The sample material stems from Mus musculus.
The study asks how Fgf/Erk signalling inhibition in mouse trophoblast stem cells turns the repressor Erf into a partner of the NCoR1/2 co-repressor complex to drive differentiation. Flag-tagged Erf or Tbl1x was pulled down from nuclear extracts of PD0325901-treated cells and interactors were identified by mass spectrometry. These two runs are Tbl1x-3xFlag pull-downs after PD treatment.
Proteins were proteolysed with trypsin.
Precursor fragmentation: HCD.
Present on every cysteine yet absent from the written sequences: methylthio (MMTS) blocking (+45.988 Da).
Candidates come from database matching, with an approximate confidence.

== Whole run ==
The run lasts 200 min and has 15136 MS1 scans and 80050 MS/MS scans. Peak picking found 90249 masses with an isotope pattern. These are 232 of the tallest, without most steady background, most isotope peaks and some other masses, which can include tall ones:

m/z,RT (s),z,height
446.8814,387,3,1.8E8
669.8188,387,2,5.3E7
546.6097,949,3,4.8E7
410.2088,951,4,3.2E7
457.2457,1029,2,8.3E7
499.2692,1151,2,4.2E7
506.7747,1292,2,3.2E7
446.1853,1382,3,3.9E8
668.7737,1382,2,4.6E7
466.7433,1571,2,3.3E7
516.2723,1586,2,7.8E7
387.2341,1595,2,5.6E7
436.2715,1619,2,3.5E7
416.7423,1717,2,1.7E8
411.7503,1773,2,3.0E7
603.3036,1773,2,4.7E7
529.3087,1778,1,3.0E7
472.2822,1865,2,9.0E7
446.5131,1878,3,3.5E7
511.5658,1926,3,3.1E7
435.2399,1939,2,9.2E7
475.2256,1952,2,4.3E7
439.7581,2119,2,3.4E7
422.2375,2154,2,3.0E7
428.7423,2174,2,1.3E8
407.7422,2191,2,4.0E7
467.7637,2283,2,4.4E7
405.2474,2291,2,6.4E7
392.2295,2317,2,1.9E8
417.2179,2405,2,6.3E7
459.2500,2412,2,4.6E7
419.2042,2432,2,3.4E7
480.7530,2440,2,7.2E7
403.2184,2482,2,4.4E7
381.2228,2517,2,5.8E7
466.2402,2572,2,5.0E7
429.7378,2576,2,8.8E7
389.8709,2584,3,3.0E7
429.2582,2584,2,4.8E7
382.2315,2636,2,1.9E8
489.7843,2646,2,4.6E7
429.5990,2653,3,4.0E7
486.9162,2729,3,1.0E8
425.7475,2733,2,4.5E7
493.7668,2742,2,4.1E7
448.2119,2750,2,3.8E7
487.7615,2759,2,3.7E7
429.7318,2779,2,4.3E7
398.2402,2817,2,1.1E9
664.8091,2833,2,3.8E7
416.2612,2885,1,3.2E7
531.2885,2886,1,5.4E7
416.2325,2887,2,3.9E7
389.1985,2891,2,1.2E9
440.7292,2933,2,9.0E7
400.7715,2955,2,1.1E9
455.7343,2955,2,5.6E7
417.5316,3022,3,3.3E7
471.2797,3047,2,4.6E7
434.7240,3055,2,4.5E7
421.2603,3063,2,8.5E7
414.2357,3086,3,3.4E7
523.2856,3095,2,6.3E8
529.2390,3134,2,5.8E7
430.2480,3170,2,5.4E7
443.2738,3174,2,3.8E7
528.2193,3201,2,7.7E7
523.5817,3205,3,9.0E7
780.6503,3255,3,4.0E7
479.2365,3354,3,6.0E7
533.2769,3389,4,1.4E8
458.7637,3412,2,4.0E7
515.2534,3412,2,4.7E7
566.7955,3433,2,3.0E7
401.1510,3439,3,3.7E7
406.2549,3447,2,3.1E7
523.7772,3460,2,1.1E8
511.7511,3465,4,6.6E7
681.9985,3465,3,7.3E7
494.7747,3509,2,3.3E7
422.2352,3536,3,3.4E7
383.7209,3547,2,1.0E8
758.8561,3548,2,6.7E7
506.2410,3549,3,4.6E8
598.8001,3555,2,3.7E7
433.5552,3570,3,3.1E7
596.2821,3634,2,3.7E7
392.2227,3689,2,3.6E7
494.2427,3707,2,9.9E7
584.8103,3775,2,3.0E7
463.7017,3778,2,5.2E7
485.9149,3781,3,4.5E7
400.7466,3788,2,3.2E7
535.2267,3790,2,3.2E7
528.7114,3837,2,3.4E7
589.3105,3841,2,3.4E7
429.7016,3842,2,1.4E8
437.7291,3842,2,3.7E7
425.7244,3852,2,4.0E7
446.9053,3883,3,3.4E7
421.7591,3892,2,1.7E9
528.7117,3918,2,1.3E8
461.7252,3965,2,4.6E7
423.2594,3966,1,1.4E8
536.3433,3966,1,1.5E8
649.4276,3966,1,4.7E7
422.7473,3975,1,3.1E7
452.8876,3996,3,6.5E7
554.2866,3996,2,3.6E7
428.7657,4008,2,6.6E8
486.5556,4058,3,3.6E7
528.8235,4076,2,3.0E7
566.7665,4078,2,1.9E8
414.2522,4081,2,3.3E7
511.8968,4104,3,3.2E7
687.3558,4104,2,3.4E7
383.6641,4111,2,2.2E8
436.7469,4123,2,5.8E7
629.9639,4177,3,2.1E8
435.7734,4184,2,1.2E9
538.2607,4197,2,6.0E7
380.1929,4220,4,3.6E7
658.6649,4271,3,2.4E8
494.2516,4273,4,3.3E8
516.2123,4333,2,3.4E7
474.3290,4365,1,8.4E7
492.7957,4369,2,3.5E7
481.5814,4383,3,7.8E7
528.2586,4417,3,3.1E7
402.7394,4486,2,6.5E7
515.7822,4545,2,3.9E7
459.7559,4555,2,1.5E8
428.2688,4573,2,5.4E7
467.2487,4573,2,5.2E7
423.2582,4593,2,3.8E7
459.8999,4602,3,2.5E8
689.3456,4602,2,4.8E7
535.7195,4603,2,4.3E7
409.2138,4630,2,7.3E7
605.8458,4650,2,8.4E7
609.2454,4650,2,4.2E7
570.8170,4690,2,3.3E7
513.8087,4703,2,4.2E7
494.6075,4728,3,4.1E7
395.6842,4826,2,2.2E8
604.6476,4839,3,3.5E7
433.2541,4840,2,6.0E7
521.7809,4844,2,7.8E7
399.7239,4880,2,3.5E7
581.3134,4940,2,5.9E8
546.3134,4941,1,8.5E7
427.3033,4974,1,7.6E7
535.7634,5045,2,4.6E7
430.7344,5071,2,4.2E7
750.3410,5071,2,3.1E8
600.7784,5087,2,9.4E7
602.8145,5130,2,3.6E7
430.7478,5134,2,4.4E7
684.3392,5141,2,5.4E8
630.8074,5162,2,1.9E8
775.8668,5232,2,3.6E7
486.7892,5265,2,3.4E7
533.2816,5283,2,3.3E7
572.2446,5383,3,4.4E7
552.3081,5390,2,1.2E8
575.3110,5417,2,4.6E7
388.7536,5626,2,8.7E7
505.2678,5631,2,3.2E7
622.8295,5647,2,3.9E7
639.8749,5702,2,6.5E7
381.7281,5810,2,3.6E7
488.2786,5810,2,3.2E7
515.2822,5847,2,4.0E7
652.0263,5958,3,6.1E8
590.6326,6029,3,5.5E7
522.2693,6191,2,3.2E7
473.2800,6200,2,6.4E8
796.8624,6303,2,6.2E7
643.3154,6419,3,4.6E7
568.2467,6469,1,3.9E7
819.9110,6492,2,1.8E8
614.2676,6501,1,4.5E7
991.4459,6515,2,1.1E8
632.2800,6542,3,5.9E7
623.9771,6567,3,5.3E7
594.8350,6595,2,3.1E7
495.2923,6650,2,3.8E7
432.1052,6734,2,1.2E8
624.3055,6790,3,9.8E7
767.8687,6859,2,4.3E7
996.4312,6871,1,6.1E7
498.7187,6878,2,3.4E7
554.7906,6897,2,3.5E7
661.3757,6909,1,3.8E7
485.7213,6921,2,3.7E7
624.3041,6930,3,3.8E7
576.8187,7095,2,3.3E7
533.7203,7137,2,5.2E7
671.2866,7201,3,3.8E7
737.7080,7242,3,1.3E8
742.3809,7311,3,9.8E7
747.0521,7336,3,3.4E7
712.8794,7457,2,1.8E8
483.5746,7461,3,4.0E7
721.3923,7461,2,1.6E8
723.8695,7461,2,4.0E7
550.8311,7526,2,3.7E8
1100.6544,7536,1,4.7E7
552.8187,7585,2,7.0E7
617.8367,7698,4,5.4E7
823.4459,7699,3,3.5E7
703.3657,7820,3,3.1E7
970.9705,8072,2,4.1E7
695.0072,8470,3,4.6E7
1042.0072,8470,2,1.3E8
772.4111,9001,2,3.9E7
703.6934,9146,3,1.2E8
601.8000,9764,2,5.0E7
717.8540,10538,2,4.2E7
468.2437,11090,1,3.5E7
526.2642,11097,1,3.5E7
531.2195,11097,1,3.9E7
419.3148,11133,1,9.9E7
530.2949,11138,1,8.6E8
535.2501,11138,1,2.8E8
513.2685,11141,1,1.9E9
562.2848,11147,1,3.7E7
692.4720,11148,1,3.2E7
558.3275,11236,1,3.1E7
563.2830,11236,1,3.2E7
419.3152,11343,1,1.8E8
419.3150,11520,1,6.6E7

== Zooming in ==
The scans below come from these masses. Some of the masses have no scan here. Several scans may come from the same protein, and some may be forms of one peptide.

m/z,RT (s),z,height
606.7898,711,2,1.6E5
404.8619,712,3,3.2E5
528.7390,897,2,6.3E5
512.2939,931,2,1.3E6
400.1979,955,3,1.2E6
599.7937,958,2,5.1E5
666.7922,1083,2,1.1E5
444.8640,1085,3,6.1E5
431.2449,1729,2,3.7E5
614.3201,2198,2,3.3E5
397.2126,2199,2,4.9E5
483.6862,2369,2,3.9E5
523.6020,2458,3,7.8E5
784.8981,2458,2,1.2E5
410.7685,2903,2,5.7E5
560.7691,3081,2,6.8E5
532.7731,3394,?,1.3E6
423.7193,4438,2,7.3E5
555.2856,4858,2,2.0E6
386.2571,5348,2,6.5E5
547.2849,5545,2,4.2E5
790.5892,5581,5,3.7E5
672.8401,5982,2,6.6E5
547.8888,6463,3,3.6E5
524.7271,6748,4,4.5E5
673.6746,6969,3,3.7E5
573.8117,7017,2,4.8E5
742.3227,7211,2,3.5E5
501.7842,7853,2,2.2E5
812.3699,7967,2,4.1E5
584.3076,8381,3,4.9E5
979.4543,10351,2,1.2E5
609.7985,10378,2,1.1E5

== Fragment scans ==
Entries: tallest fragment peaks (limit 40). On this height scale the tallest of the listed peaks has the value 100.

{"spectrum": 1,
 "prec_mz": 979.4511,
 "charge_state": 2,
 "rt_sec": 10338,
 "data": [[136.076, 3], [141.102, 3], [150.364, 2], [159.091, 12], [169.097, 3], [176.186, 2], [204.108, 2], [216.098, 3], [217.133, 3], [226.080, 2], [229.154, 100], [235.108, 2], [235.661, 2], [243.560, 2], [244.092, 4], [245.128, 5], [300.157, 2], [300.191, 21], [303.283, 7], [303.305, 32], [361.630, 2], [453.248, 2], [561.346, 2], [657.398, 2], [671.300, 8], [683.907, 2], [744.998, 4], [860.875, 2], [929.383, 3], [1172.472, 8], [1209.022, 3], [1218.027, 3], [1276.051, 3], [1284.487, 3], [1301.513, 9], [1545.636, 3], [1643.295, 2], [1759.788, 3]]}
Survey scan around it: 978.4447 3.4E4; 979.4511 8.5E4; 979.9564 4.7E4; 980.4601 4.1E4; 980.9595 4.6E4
Peak labels: 141.102 -> AP-CO internal | 169.097 -> AP internal | 216.098 -> a2 | 217.133 -> PF-CO internal | 226.080 -> b2-H2O | 229.154 -> y2 | 244.092 -> b2 | 245.128 -> PF internal | 300.191 -> y3 | 657.398 -> y6 | 671.300 -> b6 | 929.383 -> b8 | 1172.472 -> b10 | 1284.487 -> b11-NH3 | 1301.513 -> b11 | 1545.636 -> b13
Candidates:
1. NEAENLEENEEPFIAPL (confidence 99%)
Protein: Splicing factor, suppressor of white-apricot homolog (Sfswap, Q3USH5)

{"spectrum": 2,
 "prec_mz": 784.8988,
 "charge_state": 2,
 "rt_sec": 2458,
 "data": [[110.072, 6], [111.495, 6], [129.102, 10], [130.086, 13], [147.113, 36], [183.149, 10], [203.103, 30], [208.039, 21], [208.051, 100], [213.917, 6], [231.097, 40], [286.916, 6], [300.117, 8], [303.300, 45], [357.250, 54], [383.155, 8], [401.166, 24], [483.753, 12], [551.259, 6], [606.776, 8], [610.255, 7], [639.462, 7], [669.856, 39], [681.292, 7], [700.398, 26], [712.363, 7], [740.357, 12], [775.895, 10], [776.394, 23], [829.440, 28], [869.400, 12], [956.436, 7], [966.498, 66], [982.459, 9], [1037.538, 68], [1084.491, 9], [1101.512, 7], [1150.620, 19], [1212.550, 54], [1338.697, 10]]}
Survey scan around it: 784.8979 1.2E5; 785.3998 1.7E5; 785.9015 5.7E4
Peak labels: 110.072 -> Imm-H | 129.102 -> y1-H2O | 130.086 -> y1-NH3 | 147.113 -> y1 | 203.103 -> a2 | 231.097 -> b2 | 300.117 -> b3-H2O | 357.250 -> y3 | 401.166 -> b4-H2O | 483.753 -> y8++ | 606.776 -> b11++ | 669.856 -> y12++ | 700.398 -> y6 | 712.363 -> a7 | 740.357 -> b7 | 775.895 -> precursor-H2O++ | 829.440 -> y7 | 869.400 -> b8 | 956.436 -> b9 | 966.498 -> y8 | 1037.538 -> y9 | 1084.491 -> b10 | 1150.620 -> y10 | 1212.550 -> b11 | 1338.697 -> y12
Candidates:
1. TESTLAHESQQPIK (confidence 99%)
Protein: Lysine-specific demethylase 2B (Kdm2b, Q6P1G2)

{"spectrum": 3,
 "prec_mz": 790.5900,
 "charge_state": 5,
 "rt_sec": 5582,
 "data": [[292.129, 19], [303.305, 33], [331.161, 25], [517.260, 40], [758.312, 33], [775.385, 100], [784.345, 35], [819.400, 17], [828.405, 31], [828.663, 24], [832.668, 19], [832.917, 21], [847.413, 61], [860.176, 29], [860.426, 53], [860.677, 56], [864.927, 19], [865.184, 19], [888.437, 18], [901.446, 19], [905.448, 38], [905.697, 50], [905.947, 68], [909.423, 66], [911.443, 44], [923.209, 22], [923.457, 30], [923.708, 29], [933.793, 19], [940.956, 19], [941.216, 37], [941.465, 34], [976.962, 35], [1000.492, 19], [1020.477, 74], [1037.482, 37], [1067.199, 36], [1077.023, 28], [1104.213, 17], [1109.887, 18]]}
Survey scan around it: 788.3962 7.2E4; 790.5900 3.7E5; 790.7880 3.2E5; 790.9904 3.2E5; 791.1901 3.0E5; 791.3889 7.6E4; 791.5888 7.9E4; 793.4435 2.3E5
Peak labels: no ion series assigned
Candidates: unassigned

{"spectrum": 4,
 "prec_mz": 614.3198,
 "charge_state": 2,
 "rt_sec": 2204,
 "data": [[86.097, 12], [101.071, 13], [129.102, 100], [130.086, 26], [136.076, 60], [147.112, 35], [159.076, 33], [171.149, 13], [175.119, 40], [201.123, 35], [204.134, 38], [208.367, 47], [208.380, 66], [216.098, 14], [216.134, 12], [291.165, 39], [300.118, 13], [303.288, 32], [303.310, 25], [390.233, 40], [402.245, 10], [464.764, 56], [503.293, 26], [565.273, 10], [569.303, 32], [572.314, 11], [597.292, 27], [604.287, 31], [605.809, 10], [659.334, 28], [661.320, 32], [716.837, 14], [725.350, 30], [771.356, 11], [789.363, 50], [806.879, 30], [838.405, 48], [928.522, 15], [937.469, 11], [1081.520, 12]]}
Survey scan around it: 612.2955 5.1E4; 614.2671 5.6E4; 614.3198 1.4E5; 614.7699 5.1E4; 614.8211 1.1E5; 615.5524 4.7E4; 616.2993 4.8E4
Peak labels: 86.097 -> Imm-L/I | 129.102 -> y1-H2O | 130.086 -> y1-NH3 | 147.112 -> y1 | 204.134 -> y2 | 291.165 -> y3 | 300.118 -> b3 | 390.233 -> y4 | 464.764 -> y9++ | 569.303 -> b5 | 605.809 -> precursor-NH3++ | 659.334 -> y7 | 838.405 -> b8 | 928.522 -> y9 | 937.469 -> b9 | 1081.520 -> b11
Candidates:
1. PSDLRPGDVSGK (confidence 99%)
Protein: Caldesmon 1 (Cald1, E9QA16)

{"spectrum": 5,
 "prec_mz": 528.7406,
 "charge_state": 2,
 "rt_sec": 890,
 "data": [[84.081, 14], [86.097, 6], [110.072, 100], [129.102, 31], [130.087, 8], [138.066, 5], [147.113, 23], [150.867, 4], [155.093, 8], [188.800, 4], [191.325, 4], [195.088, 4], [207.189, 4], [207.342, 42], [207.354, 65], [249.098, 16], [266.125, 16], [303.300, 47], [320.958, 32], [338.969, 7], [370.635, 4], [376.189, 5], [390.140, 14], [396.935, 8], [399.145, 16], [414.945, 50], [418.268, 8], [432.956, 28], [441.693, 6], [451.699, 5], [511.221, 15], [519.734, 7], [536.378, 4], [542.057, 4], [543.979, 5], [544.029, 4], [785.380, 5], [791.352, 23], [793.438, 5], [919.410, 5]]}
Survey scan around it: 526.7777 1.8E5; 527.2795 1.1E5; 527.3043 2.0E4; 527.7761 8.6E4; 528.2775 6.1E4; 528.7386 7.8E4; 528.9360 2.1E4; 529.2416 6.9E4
Peak labels: 84.081 -> Imm-K-NH3 | 86.097 -> Imm-L/I | 110.072 -> Imm-H | 129.102 -> y1-H2O | 130.087 -> y1-NH3 | 147.113 -> y1 | 249.098 -> b2-NH3 | 266.125 -> b2 | 370.635 -> b6++ | 390.140 -> b7-H2O++ | 399.145 -> b7++ | 418.268 -> y4 | 451.699 -> y8-NH3++ | 519.734 -> precursor-H2O++ | 791.352 -> y7 | 919.410 -> y8
Candidates:
1. HQSCHTGIK (confidence 99%)
Protein: Vascular endothelial zinc finger 1 (Vezf1, Q9Z162)

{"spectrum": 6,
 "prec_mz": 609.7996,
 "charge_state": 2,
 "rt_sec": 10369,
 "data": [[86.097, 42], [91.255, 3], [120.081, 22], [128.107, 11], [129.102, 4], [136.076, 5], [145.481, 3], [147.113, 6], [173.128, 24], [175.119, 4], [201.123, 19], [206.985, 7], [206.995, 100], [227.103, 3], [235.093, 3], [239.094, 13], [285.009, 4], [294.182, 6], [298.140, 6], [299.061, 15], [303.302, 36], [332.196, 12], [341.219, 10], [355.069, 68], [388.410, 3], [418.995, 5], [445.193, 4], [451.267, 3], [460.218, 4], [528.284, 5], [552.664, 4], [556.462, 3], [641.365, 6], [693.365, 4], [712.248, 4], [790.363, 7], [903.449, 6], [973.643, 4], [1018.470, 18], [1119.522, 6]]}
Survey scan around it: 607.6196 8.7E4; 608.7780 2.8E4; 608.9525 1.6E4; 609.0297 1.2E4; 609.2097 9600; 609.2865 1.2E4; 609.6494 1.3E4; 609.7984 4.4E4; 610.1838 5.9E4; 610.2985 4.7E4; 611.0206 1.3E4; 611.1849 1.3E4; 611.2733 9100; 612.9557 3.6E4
Peak labels: 86.097 -> Imm-L/I | 120.081 -> Imm-F | 129.102 -> y1-H2O | 147.113 -> y1 | 173.128 -> a2 | 201.123 -> b2 | 294.182 -> y2 | 298.140 -> b3-H2O | 528.284 -> y4 | 641.365 -> y5 | 790.363 -> y6 | 903.449 -> y7 | 1018.470 -> y8 | 1119.522 -> y9
Candidates:
1. VTDLCLSFFK (confidence 99%)
Protein: Lysine-specific demethylase 2B (Kdm2b, Q6P1G2)

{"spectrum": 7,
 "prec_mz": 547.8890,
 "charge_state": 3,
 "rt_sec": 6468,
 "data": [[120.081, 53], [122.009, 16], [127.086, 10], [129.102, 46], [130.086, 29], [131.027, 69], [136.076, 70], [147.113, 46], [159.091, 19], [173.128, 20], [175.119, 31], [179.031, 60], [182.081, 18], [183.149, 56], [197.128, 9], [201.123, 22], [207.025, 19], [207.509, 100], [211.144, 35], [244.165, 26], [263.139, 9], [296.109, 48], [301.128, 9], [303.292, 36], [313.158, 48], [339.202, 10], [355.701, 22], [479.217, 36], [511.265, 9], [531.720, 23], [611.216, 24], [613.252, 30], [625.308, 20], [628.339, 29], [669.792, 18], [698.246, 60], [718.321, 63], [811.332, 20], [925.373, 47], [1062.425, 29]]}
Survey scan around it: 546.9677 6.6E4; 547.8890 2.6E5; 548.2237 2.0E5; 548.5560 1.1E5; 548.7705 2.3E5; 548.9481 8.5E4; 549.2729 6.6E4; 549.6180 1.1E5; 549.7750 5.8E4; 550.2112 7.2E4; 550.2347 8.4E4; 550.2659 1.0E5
Peak labels: 129.102 -> y1-H2O | 130.086 -> y1-NH3 | 136.076 -> Imm-Y | 147.113 -> y1 | 173.128 -> LS-CO internal | 179.031 -> a2 | 183.149 -> PL-CO internal | 201.123 -> LS internal | 207.025 -> b2 | 211.144 -> PL internal | 296.109 -> y2 | 301.128 -> YH internal | 479.217 -> y12+++ | 511.265 -> PLYH internal | 531.720 -> y9++ | 611.216 -> y5 | 613.252 -> y10++ | 625.308 -> PLYHN internal | 669.792 -> y11++ | 698.246 -> y6 | 718.321 -> y12++ | 811.332 -> y7 | 925.373 -> y8 | 1062.425 -> y9
Candidates:
1. GCPLYHNLSADECK (confidence 99%)
Protein: Histone acetyltransferase KAT7 (Kat7, Q5SVQ0)

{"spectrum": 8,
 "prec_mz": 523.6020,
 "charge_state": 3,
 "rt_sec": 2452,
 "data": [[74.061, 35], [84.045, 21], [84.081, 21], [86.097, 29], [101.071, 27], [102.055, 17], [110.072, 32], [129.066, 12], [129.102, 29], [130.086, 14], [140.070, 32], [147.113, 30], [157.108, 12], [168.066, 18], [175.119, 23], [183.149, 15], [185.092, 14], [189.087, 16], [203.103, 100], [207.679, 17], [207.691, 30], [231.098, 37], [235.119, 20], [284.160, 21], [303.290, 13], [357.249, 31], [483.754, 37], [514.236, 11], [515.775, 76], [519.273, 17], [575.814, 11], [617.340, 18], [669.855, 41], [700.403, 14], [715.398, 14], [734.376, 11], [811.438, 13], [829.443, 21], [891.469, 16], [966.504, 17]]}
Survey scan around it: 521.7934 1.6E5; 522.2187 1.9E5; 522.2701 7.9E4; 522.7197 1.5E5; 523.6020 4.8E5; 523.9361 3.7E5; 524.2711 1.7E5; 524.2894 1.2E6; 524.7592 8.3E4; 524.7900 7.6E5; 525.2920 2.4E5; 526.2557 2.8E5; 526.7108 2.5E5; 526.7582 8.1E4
The same neutral mass as scan 2, at another charge and at about the same time. The peaks in common include scan 2's b2, y1, y3, y6, y7, y8, y8++ and y12++.
Peak labels: 74.061 -> y1++ | 84.045 -> Imm-E-H2O | 84.081 -> Imm-K-NH3 | 86.097 -> Imm-L/I | 101.071 -> Imm-Q | 102.055 -> Imm-E | 110.072 -> Imm-H | 129.102 -> y1-H2O | 130.086 -> y1-NH3 | 147.113 -> y1 | 189.087 -> ST internal | 203.103 -> a2 | 231.098 -> b2 | 357.249 -> y3 | 483.754 -> y8++ | 519.273 -> y9++ | 575.814 -> y10++ | 669.855 -> y12++ | 700.403 -> y6 | 734.376 -> y13++ | 811.438 -> y7-H2O | 829.443 -> y7 | 966.504 -> y8
Candidates:
1. TESTLAHESQQPIK (confidence 99%)
Protein: Lysine-specific demethylase 2B (Kdm2b, Q6P1G2)

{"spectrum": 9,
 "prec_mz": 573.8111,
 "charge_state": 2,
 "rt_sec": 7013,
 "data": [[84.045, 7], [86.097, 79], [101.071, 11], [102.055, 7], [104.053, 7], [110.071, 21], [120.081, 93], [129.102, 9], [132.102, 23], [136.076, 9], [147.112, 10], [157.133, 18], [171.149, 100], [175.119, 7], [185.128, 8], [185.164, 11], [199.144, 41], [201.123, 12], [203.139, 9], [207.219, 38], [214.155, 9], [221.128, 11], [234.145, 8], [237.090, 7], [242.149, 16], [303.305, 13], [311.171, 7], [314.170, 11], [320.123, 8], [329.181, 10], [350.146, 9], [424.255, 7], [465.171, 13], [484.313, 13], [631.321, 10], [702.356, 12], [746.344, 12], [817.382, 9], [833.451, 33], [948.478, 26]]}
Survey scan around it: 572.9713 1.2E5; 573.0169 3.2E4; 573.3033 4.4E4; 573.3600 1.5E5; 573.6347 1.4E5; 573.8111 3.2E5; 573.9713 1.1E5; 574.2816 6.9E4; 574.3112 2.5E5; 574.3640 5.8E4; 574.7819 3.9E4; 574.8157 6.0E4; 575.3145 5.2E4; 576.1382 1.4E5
Peak labels: 86.097 -> Imm-L/I | 110.071 -> Imm-H | 132.102 -> y1 | 171.149 -> a2 | 185.128 -> y2-H2O | 199.144 -> b2 | 203.139 -> y2 | 314.170 -> b3 | 350.146 -> PDH internal | 465.171 -> DPDH internal | 484.313 -> y5 | 631.321 -> PDHPLA internal | 833.451 -> y8 | 948.478 -> y9
Candidates:
1. VVDPDHPLAAL (confidence 99%)
Protein: Splicing factor, suppressor of white-apricot homolog (Sfswap, Q3USH5)

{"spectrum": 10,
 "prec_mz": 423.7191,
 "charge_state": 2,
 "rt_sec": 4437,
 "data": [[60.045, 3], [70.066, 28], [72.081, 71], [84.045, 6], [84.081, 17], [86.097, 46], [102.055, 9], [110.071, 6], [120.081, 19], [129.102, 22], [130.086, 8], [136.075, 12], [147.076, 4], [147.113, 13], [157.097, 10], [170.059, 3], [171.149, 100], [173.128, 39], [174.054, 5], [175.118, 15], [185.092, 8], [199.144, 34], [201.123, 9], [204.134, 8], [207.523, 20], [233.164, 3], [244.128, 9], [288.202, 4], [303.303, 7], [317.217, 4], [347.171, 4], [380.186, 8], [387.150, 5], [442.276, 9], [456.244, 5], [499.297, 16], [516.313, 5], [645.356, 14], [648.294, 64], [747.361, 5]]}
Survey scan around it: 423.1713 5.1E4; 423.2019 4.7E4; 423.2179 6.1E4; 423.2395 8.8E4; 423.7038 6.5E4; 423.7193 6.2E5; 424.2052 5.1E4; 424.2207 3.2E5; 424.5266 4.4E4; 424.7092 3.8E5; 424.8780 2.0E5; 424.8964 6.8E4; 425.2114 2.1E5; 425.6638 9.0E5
Peak labels: 70.066 -> Imm-P | 72.081 -> Imm-V | 86.097 -> Imm-L/I | 171.149 -> a2 | 175.118 -> y1 | 199.144 -> b2 | 288.202 -> y2 | 387.150 -> b4-H2O | 442.276 -> y4 | 499.297 -> y5 | 648.294 -> y6 | 747.361 -> y7
Candidates:
1. VVCGPGLR (confidence 99%)
Protein: Exosome complex component RRP40 (Exosc3, Q7TQK4)

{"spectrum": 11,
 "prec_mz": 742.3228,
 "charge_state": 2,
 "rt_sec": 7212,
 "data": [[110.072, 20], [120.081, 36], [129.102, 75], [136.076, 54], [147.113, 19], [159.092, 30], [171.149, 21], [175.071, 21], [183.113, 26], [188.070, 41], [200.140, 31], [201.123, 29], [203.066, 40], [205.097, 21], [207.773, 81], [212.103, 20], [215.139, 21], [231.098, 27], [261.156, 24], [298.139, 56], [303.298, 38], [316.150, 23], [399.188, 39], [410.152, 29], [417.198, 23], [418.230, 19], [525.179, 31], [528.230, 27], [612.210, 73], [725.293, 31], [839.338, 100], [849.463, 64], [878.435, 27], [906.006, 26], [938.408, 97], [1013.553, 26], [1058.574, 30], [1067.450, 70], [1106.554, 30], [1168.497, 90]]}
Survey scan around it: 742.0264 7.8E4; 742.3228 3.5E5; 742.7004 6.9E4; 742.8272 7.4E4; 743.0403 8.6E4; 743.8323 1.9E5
Peak labels: 129.102 -> y1-H2O | 147.113 -> y1 | 175.071 -> a2 | 183.113 -> SL-H2O internal | 201.123 -> SL internal | 203.066 -> b2 | 215.139 -> LT internal | 231.098 -> TE internal | 261.156 -> y2 | 298.139 -> b3-H2O | 316.150 -> b3 | 399.188 -> b4-H2O | 410.152 -> y3 | 417.198 -> b4 | 525.179 -> y4 | 528.230 -> b5-H2O | 612.210 -> y5 | 725.293 -> y6 | 839.338 -> y7 | 938.408 -> y8 | 1067.450 -> y9 | 1168.497 -> y10
Candidates:
1. DSLTEVNLSDCNK (confidence 99%)
Protein: Lysine-specific demethylase 2B (Kdm2b, Q6P1G2)

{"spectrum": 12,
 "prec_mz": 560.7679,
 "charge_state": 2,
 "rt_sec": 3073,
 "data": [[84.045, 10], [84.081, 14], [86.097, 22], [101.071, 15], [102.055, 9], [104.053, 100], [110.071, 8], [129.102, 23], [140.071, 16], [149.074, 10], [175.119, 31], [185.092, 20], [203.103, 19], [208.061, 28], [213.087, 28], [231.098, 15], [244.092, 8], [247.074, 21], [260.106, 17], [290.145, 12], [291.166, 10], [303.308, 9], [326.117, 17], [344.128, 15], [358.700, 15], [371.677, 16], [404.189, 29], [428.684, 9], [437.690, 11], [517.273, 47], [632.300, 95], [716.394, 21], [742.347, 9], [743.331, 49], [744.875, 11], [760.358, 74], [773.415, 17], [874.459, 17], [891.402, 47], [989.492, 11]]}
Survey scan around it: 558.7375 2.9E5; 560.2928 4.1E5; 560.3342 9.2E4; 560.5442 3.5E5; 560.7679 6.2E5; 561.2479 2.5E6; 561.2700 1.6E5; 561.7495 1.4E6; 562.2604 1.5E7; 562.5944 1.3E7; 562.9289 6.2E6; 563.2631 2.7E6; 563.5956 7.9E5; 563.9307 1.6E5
Peak labels: 84.045 -> Imm-Q-NH3 | 84.081 -> Imm-K-NH3 | 86.097 -> Imm-L/I | 101.071 -> Imm-Q | 104.053 -> Imm-M | 129.102 -> y1-H2O | 247.074 -> b2 | 291.166 -> y3 | 358.700 -> y7++ | 716.394 -> y7 | 773.415 -> y8 | 874.459 -> y9 | 989.492 -> y10
Candidates:
1. MDTGPQSLSGK (confidence 99%)
Protein: General transcription factor IIF subunit 1 (Gtf2f1, Q3THK3)
Likely also present: ETMQDLNDR [z=2] - 175.119 -> y1 | 231.098 -> b2 | 290.145 -> y2 | 404.189 -> y3 | 517.273 -> y4 | 632.300 -> y5 | 760.358 -> y6 | 891.402 -> y7

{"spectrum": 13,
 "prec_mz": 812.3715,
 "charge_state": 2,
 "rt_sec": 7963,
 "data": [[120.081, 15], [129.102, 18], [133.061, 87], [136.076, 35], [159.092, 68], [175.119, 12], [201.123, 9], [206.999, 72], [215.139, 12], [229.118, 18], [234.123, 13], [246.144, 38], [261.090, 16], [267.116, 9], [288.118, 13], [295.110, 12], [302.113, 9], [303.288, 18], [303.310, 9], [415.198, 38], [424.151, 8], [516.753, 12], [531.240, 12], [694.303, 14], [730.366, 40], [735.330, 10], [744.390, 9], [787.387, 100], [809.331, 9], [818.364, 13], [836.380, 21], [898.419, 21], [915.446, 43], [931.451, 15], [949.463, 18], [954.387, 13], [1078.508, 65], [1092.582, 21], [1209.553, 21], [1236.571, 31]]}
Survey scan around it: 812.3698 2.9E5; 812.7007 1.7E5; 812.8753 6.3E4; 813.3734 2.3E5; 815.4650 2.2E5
Peak labels: 136.076 -> Imm-Y | 159.092 -> Imm-W | 175.119 -> y1 | 201.123 -> a2 | 229.118 -> b2 | 267.116 -> MY-CO internal | 295.110 -> MY internal | 302.113 -> DW internal | 415.198 -> b3 | 531.240 -> y10-NH3++ | 730.366 -> y7 | 787.387 -> y8 | 898.419 -> y9-NH3 | 915.446 -> y9 | 1078.508 -> y10 | 1209.553 -> y11
Candidates:
1. LDWMYQGPGGMVNR (confidence 99%)
Protein: Pre-mRNA-splicing factor CWC25 homolog (Cwc25, Q9DBF7)

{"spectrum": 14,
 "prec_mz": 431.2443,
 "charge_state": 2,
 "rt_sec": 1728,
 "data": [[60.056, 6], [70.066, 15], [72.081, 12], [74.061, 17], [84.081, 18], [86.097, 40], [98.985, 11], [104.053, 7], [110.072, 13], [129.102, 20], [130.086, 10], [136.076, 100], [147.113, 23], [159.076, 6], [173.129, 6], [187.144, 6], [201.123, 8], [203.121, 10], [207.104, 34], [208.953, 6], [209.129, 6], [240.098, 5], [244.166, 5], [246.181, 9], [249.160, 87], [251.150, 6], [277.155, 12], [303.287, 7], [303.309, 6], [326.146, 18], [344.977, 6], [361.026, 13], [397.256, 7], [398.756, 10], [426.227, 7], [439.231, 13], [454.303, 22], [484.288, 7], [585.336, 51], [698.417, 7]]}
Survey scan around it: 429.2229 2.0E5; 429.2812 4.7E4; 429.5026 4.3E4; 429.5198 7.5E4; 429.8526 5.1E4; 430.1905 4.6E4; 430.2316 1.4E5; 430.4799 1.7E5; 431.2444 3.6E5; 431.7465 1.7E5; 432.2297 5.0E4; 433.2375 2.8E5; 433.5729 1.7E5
Peak labels: 74.061 -> Imm-T | 84.081 -> Imm-K-NH3 | 86.097 -> Imm-L/I | 110.072 -> Imm-H | 129.102 -> y1-H2O | 130.086 -> y1-NH3 | 136.076 -> Imm-Y | 147.113 -> y1 | 249.160 -> a2 | 251.150 -> HL internal | 277.155 -> b2 | 326.146 -> TSH internal | 397.256 -> y3 | 439.231 -> ITSH internal | 484.288 -> y4 | 585.336 -> y5 | 698.417 -> y6
Candidates:
1. YITSHLK (confidence 99%)
Protein: Vascular endothelial zinc finger 1 (Vezf1, Q9Z162)

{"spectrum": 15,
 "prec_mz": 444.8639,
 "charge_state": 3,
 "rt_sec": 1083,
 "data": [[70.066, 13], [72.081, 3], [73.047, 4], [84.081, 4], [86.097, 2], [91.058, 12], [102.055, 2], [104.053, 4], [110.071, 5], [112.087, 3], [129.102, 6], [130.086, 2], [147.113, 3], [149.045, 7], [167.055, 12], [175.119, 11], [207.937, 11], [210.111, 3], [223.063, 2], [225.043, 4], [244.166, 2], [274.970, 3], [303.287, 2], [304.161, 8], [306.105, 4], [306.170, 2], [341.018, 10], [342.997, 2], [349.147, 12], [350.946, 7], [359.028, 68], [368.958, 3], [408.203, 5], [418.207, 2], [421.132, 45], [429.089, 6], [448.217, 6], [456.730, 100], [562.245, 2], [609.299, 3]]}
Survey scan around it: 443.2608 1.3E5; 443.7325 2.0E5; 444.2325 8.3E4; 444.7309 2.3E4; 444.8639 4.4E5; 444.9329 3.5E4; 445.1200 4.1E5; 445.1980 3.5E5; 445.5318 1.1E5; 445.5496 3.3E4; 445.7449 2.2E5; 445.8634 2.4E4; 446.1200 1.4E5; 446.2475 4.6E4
Peak labels: 70.066 -> Imm-P | 102.055 -> Imm-E | 112.087 -> Imm-R-NH3 | 175.119 -> y1 | 304.161 -> y2 | 306.105 -> b2 | 408.203 -> y6++ | 421.132 -> b3 | 448.217 -> y7-NH3++ | 456.730 -> y7++ | 562.245 -> y4 | 609.299 -> PPREE internal
Candidates:
1. CRDPPREEER (confidence 99%)
Protein: Splicing factor, suppressor of white-apricot homolog (Sfswap, Q3USH5)

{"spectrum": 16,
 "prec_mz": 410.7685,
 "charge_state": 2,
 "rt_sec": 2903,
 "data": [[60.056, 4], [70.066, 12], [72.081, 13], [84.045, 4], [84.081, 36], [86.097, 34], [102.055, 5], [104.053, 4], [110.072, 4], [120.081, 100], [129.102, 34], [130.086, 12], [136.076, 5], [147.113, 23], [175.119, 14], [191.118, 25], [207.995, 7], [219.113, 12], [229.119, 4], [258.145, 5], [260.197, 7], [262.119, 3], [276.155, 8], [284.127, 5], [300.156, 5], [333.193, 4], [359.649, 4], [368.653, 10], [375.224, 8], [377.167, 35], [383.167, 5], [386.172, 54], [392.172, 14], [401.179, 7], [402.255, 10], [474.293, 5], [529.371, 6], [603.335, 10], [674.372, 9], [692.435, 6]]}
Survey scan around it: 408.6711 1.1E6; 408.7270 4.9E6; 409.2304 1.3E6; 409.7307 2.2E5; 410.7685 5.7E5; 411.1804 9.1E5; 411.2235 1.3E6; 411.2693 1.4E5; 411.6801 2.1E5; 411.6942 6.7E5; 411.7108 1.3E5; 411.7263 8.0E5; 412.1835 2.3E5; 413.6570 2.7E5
Peak labels: 72.081 -> Imm-V | 84.081 -> Imm-K-NH3 | 86.097 -> Imm-L/I | 129.102 -> y1-H2O | 130.086 -> y1-NH3 | 136.076 -> Imm-Y | 147.113 -> y1 | 260.197 -> y2 | 402.255 -> precursor-NH3++ | 529.371 -> y5 | 692.435 -> y6
Candidates:
1. KYGIVLK (confidence 98%)
Protein: General transcription factor IIF subunit 1 (Gtf2f1, Q3THK3)

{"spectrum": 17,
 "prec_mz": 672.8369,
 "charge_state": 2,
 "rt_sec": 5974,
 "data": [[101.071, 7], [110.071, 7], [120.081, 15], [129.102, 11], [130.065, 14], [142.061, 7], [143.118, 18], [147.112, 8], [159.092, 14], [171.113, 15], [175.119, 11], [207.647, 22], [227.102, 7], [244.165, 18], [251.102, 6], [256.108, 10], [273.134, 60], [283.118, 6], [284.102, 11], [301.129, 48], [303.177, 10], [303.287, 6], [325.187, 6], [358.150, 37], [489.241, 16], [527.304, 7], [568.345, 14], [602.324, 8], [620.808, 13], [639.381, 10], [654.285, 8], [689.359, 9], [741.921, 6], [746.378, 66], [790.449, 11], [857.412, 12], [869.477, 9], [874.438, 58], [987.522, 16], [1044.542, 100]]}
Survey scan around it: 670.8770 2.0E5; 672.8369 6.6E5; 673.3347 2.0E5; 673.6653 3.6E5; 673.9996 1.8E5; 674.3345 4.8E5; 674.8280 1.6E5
Peak labels: 101.071 -> Imm-Q | 143.118 -> GL-CO internal | 159.092 -> Imm-W | 171.113 -> GL internal | 175.119 -> y1 | 273.134 -> a2 | 283.118 -> b2-H2O | 284.102 -> b2-NH3 | 301.129 -> b2 | 303.177 -> y2 | 358.150 -> b3 | 489.241 -> y4 | 602.324 -> y5 | 689.359 -> y6 | 746.378 -> y7 | 857.412 -> y8-NH3 | 874.438 -> y8 | 987.522 -> y9 | 1044.542 -> y10
Candidates:
1. NWGLQGSLGEQR (confidence 99%)
Protein: a variant or close relative of Pre-mRNA-splicing factor CWC25 homolog (Cwc25, Q9DBF7)

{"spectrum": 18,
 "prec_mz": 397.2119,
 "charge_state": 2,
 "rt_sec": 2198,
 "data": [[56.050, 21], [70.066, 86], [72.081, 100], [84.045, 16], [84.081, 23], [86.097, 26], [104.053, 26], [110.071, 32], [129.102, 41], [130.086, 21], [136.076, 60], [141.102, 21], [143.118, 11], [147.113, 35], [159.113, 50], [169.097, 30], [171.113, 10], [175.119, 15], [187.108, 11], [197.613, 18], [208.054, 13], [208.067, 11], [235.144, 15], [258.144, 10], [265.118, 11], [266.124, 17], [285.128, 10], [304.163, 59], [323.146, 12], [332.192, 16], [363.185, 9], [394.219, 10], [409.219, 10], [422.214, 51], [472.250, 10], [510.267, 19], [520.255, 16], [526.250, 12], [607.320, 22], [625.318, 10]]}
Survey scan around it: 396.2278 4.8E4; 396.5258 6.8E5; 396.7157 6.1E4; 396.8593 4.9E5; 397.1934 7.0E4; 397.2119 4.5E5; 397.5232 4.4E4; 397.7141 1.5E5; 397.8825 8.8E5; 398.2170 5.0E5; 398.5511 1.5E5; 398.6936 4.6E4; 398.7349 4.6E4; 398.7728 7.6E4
Peak labels: 70.066 -> Imm-P | 72.081 -> Imm-V | 136.076 -> Imm-Y | 159.113 -> a2 | 169.097 -> b2-H2O | 175.119 -> y1 | 187.108 -> b2 | 304.163 -> y5++ | 409.219 -> y3 | 510.267 -> y4 | 607.320 -> y5
Candidates:
1. SVPTAYR (confidence 95%)
Protein: Splicing factor, suppressor of white-apricot homolog (Sfswap, Q3USH5)

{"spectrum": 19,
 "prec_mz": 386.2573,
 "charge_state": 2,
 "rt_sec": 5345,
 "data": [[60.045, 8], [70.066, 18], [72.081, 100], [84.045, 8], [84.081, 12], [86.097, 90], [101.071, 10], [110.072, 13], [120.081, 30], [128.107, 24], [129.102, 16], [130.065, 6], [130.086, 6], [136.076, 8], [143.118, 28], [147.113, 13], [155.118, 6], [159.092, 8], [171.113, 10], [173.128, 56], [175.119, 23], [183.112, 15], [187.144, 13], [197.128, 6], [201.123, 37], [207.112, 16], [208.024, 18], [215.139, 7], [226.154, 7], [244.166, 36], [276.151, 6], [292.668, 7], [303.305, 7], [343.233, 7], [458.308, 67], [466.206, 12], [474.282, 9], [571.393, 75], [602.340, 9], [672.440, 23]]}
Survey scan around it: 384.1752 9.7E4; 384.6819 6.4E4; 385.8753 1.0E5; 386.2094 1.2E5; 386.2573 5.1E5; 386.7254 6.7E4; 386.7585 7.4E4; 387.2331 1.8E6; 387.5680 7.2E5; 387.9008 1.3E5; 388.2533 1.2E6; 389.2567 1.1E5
Peak labels: 72.081 -> Imm-V | 86.097 -> Imm-L/I | 143.118 -> LG-CO internal | 171.113 -> LG internal | 173.128 -> a2 | 175.119 -> y1 | 183.112 -> b2-H2O | 187.144 -> TL-CO internal | 197.128 -> TL-H2O internal | 201.123 -> b2 | 215.139 -> TL internal | 458.308 -> y4 | 571.393 -> y5 | 672.440 -> y6
Candidates:
1. VTLGLIR (confidence 75%)
Protein: Exosome complex component RRP40 (Exosc3, Q7TQK4), if the peptide is right

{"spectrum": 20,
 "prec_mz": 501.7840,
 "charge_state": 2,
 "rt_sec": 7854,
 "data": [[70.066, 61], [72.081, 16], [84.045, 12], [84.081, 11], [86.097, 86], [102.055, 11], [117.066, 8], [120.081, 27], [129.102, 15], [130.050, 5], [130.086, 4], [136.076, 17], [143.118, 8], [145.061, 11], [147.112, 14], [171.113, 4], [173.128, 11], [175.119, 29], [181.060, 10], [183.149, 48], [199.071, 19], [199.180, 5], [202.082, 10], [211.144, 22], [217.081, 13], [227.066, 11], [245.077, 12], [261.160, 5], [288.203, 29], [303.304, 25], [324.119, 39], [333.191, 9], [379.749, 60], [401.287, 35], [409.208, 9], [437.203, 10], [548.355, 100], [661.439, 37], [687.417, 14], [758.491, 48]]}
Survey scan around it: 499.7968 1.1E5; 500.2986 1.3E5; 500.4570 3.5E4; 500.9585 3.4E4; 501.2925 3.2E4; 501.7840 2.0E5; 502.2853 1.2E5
Peak labels: 70.066 -> Imm-P | 84.045 -> Imm-E-H2O | 86.097 -> Imm-L/I | 102.055 -> a1 | 120.081 -> Imm-F | 175.119 -> y1 | 183.149 -> PL-CO internal | 211.144 -> PL internal | 217.081 -> a2 | 227.066 -> b2-H2O | 245.077 -> b2 | 261.160 -> LF internal | 288.203 -> y2 | 324.119 -> b3-H2O | 379.749 -> y6++ | 401.287 -> y3 | 437.203 -> b4-H2O | 548.355 -> y4 | 661.439 -> y5 | 758.491 -> y6
Candidates:
1. EDPLFIIR (confidence 99%)
Protein: Pre-mRNA-splicing factor CWC25 homolog (Cwc25, Q9DBF7)

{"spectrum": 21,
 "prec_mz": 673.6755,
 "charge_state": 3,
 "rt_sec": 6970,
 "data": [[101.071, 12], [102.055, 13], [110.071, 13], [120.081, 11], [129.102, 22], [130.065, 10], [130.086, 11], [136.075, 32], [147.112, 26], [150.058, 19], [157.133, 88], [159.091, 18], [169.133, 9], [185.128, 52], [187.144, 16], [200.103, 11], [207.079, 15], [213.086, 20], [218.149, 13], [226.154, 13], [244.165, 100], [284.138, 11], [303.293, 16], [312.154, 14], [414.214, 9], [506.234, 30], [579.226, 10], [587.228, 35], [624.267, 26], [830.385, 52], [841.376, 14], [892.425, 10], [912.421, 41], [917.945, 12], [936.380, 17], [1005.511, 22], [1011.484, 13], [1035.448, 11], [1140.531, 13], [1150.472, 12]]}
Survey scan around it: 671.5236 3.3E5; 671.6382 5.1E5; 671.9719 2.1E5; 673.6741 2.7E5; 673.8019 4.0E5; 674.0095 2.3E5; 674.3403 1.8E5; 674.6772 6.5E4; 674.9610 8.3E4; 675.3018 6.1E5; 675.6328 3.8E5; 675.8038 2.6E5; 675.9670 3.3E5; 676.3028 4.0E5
Peak labels: 101.071 -> Imm-Q | 102.055 -> Imm-E | 110.071 -> Imm-H | 129.102 -> y1-H2O | 130.086 -> y1-NH3 | 147.112 -> y1 | 157.133 -> a2 | 159.091 -> Imm-W | 185.128 -> b2 | 200.103 -> AQ internal | 213.086 -> DP internal | 226.154 -> y2-H2O | 244.165 -> y2 | 284.138 -> PW internal | 587.228 -> PWMGD internal | 830.385 -> y7 | 917.945 -> y16++
Candidates:
1. ALAQEQGQHLIPWMGDPK (confidence 60%)
Protein: Splicing factor, suppressor of white-apricot homolog (Sfswap, Q3USH5), if the peptide is right

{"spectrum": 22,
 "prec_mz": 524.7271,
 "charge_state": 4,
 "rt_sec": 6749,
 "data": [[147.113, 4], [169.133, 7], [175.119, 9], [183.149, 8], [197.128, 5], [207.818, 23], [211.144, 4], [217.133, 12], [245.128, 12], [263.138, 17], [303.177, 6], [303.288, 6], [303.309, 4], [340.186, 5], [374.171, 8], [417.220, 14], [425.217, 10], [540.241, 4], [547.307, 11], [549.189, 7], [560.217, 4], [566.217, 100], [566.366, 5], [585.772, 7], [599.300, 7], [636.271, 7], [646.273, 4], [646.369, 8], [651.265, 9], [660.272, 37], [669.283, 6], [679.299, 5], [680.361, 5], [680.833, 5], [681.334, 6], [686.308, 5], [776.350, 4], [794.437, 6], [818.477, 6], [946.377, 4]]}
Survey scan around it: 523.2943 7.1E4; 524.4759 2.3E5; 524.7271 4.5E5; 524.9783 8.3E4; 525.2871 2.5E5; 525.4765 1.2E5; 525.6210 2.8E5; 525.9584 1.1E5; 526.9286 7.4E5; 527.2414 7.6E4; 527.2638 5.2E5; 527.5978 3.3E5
Peak labels: 175.119 -> y1 | 183.149 -> PI-CO internal | 211.144 -> PI internal | 217.133 -> PF-CO internal | 245.128 -> PF internal | 303.177 -> y2 | 374.171 -> PFE internal | 417.220 -> y3 | 425.217 -> b4 | 540.241 -> b5 | 549.189 -> y4-NH3 | 566.217 -> y4 | 585.772 -> b10++ | 660.272 -> b11++ | 669.283 -> b6 | 679.299 -> y5 | 776.350 -> y6
Candidates:
1. LSHSDEKPFECPICNQR with an M+1 precursor (confidence 99%)
Protein: Vascular endothelial zinc finger 1 (Vezf1, Q9Z162)

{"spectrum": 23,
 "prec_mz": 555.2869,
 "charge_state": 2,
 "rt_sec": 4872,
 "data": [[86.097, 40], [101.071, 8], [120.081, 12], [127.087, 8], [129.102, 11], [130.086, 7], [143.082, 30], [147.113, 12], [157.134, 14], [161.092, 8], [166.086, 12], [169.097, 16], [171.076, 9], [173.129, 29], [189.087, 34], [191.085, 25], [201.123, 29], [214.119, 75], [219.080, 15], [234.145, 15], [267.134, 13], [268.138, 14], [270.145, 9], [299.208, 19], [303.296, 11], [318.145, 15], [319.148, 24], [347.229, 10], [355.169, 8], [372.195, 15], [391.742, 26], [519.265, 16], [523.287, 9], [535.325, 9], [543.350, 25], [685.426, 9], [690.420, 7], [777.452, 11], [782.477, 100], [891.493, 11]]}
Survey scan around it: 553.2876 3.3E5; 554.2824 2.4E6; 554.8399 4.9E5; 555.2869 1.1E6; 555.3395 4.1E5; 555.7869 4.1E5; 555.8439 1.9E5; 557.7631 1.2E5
Peak labels: 86.097 -> Imm-L/I | 120.081 -> Imm-F | 129.102 -> y1-H2O | 130.086 -> y1-NH3 | 147.113 -> y1 | 191.085 -> a2 | 219.080 -> b2 | 234.145 -> y2 | 347.229 -> y3 | 523.287 -> precursor-CH4SO++ | 543.350 -> y5 | 690.420 -> y6 | 777.452 -> y7 | 891.493 -> y8
Candidates:
1. M(+15.99)ANSFPVLSK (confidence 99%)
Protein: Pre-mRNA-splicing factor CWC25 homolog (Cwc25, Q9DBF7)

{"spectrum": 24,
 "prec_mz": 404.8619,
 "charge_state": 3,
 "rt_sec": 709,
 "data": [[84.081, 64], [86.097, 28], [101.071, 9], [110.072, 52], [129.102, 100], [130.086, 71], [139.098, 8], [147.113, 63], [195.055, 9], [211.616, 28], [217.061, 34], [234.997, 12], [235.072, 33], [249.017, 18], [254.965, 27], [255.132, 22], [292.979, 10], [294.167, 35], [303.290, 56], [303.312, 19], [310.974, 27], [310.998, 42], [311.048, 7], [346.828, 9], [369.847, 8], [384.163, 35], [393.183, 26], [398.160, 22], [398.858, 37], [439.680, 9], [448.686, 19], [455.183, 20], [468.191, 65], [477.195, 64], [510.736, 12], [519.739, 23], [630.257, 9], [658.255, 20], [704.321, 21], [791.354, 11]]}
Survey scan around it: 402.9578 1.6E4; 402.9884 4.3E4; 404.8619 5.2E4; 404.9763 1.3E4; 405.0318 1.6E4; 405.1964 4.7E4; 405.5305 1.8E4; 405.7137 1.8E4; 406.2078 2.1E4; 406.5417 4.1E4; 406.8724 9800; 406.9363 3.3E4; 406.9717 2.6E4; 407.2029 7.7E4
Compared with scan 5, this peptide measures about 156.10 Da heavier. Shared peaks include that scan's y1 and y7. Shifted by that mass, divided by the ion's charge: that scan's b6++ to 448.686 (b7++ here), b7++ to 477.195 (b8++ here).
Peak labels: 84.081 -> Imm-K-NH3 | 86.097 -> Imm-L/I | 101.071 -> Imm-Q | 110.072 -> Imm-H | 129.102 -> y1-H2O | 130.086 -> y1-NH3 | 147.113 -> y1 | 211.616 -> b3++ | 255.132 -> b4++ | 294.167 -> b2 | 398.160 -> b6++ | 398.858 -> precursor-H2O+++ | 439.680 -> b7-H2O++ | 448.686 -> b7++ | 468.191 -> b8-H2O++ | 477.195 -> b8++ | 519.739 -> y9-H2O++ | 630.257 -> a5 | 658.255 -> b5 | 704.321 -> y6 | 791.354 -> y7
Candidates:
1. RHQSCHTGIK (confidence 99%)
Protein: Vascular endothelial zinc finger 1 (Vezf1, Q9Z162)

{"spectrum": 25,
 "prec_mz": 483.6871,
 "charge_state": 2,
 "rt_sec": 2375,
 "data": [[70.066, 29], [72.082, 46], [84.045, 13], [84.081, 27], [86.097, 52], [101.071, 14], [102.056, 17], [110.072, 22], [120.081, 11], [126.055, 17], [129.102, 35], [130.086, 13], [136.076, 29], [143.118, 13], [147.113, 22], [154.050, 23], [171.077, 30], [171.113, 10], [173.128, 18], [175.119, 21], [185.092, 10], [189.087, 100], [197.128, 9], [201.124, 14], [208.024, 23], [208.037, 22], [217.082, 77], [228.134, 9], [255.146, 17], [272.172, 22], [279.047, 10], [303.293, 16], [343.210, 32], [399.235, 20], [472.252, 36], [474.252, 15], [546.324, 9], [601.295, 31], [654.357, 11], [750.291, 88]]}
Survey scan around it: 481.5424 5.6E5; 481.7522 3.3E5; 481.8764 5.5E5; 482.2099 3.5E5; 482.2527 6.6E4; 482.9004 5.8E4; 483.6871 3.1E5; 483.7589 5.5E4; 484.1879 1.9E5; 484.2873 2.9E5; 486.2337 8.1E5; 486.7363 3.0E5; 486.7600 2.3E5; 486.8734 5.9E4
Peak labels: 70.066 -> Imm-P | 84.045 -> Imm-E-H2O | 102.056 -> Imm-E | 175.119 -> y1 | 189.087 -> a2 | 217.082 -> b2 | 255.146 -> y2-NH3 | 272.172 -> y2 | 279.047 -> EC internal | 343.210 -> y3 | 472.252 -> y4 | 601.295 -> y5 | 750.291 -> y6
Candidates:
1. SECEEAPR (confidence 99%)
Protein: Lysine-specific demethylase 2B (Kdm2b, Q6P1G2)

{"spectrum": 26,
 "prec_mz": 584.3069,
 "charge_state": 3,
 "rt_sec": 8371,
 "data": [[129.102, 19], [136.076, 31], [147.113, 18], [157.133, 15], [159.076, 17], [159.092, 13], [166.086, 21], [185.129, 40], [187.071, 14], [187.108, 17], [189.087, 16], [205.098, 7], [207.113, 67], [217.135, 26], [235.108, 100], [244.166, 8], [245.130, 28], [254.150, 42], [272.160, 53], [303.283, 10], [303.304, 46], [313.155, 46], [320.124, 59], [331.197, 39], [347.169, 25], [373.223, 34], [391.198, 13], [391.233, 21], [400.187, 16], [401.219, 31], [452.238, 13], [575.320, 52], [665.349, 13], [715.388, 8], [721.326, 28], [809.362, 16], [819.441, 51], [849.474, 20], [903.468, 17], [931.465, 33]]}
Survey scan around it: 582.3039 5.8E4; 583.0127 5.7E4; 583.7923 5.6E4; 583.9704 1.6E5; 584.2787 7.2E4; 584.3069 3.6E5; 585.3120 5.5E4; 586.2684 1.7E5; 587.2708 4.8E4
Peak labels: no ion series assigned
Candidates: no reliable match

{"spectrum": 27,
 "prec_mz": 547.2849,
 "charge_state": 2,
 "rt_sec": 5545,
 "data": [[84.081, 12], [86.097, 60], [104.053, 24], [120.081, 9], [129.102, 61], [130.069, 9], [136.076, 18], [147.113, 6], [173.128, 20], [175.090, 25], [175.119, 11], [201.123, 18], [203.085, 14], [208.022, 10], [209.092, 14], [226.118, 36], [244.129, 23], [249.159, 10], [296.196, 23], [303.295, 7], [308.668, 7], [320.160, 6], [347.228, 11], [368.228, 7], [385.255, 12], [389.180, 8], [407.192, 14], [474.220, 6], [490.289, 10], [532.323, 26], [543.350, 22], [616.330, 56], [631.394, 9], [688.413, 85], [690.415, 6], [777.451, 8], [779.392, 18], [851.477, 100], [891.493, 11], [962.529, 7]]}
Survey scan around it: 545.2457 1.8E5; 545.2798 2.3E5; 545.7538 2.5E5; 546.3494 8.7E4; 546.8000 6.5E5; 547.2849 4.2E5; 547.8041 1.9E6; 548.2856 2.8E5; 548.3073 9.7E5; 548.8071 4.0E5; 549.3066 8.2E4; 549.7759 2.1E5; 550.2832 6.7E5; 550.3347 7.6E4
Against scan 23, this peptide measures about 16.00 Da lighter. Shared peaks include scan 23's y1, y3, y5, y6, y7 and y8.
Peak labels: 84.081 -> Imm-K-NH3 | 86.097 -> Imm-L/I | 104.053 -> Imm-M | 120.081 -> Imm-F | 129.102 -> y1-H2O | 147.113 -> y1 | 175.090 -> a2 | 203.085 -> b2 | 347.228 -> y3 | 543.350 -> y5 | 690.415 -> y6 | 777.451 -> y7 | 891.493 -> y8 | 962.529 -> y9
Candidates:
1. MANSFPVLSK (confidence 90%)
Protein: Pre-mRNA-splicing factor CWC25 homolog (Cwc25, Q9DBF7)

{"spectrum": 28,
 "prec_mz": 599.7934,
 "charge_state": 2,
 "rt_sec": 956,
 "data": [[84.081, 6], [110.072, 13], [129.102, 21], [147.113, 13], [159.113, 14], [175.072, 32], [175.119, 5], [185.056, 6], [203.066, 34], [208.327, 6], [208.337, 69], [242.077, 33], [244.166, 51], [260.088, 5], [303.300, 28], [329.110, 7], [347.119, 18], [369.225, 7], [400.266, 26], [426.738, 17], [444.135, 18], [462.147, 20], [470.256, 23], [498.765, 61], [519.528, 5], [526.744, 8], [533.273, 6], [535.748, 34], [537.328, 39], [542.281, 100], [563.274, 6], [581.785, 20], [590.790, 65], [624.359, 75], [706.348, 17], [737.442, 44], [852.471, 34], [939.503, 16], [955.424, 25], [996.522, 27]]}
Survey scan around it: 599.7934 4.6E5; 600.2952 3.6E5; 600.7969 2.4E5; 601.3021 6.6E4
Peak labels: 84.081 -> Imm-K-NH3 | 110.072 -> Imm-H | 129.102 -> y1-H2O | 147.113 -> y1 | 175.072 -> a2 | 185.056 -> b2-H2O | 203.066 -> b2 | 242.077 -> b3-H2O | 244.166 -> y2 | 260.088 -> b3 | 329.110 -> b4-H2O | 347.119 -> b4 | 369.225 -> y6++ | 400.266 -> y3 | 426.738 -> y7++ | 444.135 -> b5-H2O | 462.147 -> b5 | 470.256 -> y8++ | 498.765 -> y9++ | 526.744 -> b10++ | 533.273 -> y10-H2O++ | 537.328 -> y4 | 542.281 -> y10++ | 590.790 -> precursor-H2O++ | 624.359 -> y5 | 737.442 -> y6 | 852.471 -> y7 | 939.503 -> y8 | 955.424 -> b9 | 996.522 -> y9
Candidates:
1. DSGSDLSHRPK (confidence 99%)
Protein: Histone acetyltransferase KAT7 (Kat7, Q5SVQ0)

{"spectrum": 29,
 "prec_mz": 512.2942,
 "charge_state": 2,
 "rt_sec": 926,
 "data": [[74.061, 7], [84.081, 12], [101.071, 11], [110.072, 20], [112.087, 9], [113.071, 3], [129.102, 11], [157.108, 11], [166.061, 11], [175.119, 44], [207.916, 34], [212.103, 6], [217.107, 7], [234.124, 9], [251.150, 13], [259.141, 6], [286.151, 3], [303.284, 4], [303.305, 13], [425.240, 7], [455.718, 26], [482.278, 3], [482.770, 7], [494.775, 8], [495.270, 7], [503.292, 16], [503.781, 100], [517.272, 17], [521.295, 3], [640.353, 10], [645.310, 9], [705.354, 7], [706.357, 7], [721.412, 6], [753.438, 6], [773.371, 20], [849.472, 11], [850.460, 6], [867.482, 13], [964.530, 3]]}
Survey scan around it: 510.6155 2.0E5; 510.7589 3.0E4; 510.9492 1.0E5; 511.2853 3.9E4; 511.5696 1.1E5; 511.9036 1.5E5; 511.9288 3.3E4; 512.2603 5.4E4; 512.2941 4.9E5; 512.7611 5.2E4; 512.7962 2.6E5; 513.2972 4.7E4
Peak labels: 101.071 -> Imm-Q | 110.072 -> Imm-H | 112.087 -> Imm-R-NH3 | 157.108 -> y1-H2O | 175.119 -> y1 | 251.150 -> IH internal | 286.151 -> y2-NH3 | 425.240 -> b7++ | 503.292 -> y4 | 503.781 -> precursor-NH3++ | 521.295 -> b4 | 640.353 -> y5 | 721.412 -> b6 | 753.438 -> y6 | 849.472 -> b7 | 850.460 -> y7-NH3 | 867.482 -> y7
Candidates:
1. RNIHSLQR (confidence 99%)
Protein: Pre-mRNA-splicing factor CWC25 homolog (Cwc25, Q9DBF7)

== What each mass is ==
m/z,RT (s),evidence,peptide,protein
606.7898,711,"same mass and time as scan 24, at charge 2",RHQSCHTGIK,Vezf1
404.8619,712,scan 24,RHQSCHTGIK,Vezf1
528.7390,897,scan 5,HQSCHTGIK,Vezf1
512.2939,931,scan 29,RNIHSLQR,Cwc25
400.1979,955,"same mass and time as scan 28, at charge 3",DSGSDLSHRPK,Kat7
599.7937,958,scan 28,DSGSDLSHRPK,Kat7
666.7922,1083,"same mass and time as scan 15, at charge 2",CRDPPREEER,Sfswap
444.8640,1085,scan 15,CRDPPREEER,Sfswap
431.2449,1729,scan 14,YITSHLK,Vezf1
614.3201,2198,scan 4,PSDLRPGDVSGK,Cald1
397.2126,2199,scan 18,SVPTAYR,Sfswap
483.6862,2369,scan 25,SECEEAPR,Kdm2b
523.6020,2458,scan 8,TESTLAHESQQPIK,Kdm2b
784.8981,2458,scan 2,TESTLAHESQQPIK,Kdm2b
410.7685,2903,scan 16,KYGIVLK,Gtf2f1
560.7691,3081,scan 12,MDTGPQSLSGK,Gtf2f1
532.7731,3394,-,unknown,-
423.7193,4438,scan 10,VVCGPGLR,Exosc3
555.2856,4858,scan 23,M(+15.99)ANSFPVLSK,Cwc25
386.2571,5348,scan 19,VTLGLIR (uncertain),"Exosc3, if the peptide is right"
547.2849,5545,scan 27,MANSFPVLSK,Cwc25
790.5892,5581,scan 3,unknown,-
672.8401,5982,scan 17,NWGLQGSLGEQR,a variant or close relative of Cwc25
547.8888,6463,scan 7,GCPLYHNLSADECK,Kat7
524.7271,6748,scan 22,LSHSDEKPFECPICNQR with an M+1 precursor,Vezf1
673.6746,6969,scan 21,ALAQEQGQHLIPWMGDPK (uncertain),"Sfswap, if the peptide is right"
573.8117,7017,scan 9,VVDPDHPLAAL,Sfswap
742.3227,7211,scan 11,DSLTEVNLSDCNK,Kdm2b
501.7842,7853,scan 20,EDPLFIIR,Cwc25
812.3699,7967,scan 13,LDWMYQGPGGMVNR,Cwc25
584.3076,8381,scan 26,unknown,-
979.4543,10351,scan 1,NEAENLEENEEPFIAPL,Sfswap
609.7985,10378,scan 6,VTDLCLSFFK,Kdm2b

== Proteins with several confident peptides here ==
- Scans 1, 9, 15 and 18: 4 peptides of Splicing factor, suppressor of white-apricot homolog (Sfswap, Q3USH5). These scans cover residues 176-192, 319-329, 742-751 and 821-827 of its 945 residues. Scan 21 may belong here too.
- Scans 2, 6, 8, 11 and 25: 4 peptides of Lysine-specific demethylase 2B (Kdm2b, Q6P1G2). These scans cover residues 741-748, 934-947 and 1241-1263 of its 1309 residues.
- Scans 5, 14, 22 and 24: 4 peptides of Vascular endothelial zinc finger 1 (Vezf1, Q9Z162). These scans cover residues 91-100, 194-210 and 300-306 of its 518 residues.
- Scans 7 and 28: 2 peptides of Histone acetyltransferase KAT7 (Kat7, Q5SVQ0). These scans cover residues 163-173 and 210-223 of its 613 residues.
- Scans 12 and 16: 2 peptides of General transcription factor IIF subunit 1 (Gtf2f1, Q3THK3). These scans cover residues 83-89 and 425-435 of its 508 residues.
- Scans 13, 17, 20, 23, 27 and 29: 5 peptides of Pre-mRNA-splicing factor CWC25 homolog (Cwc25, Q9DBF7) or of its close relatives.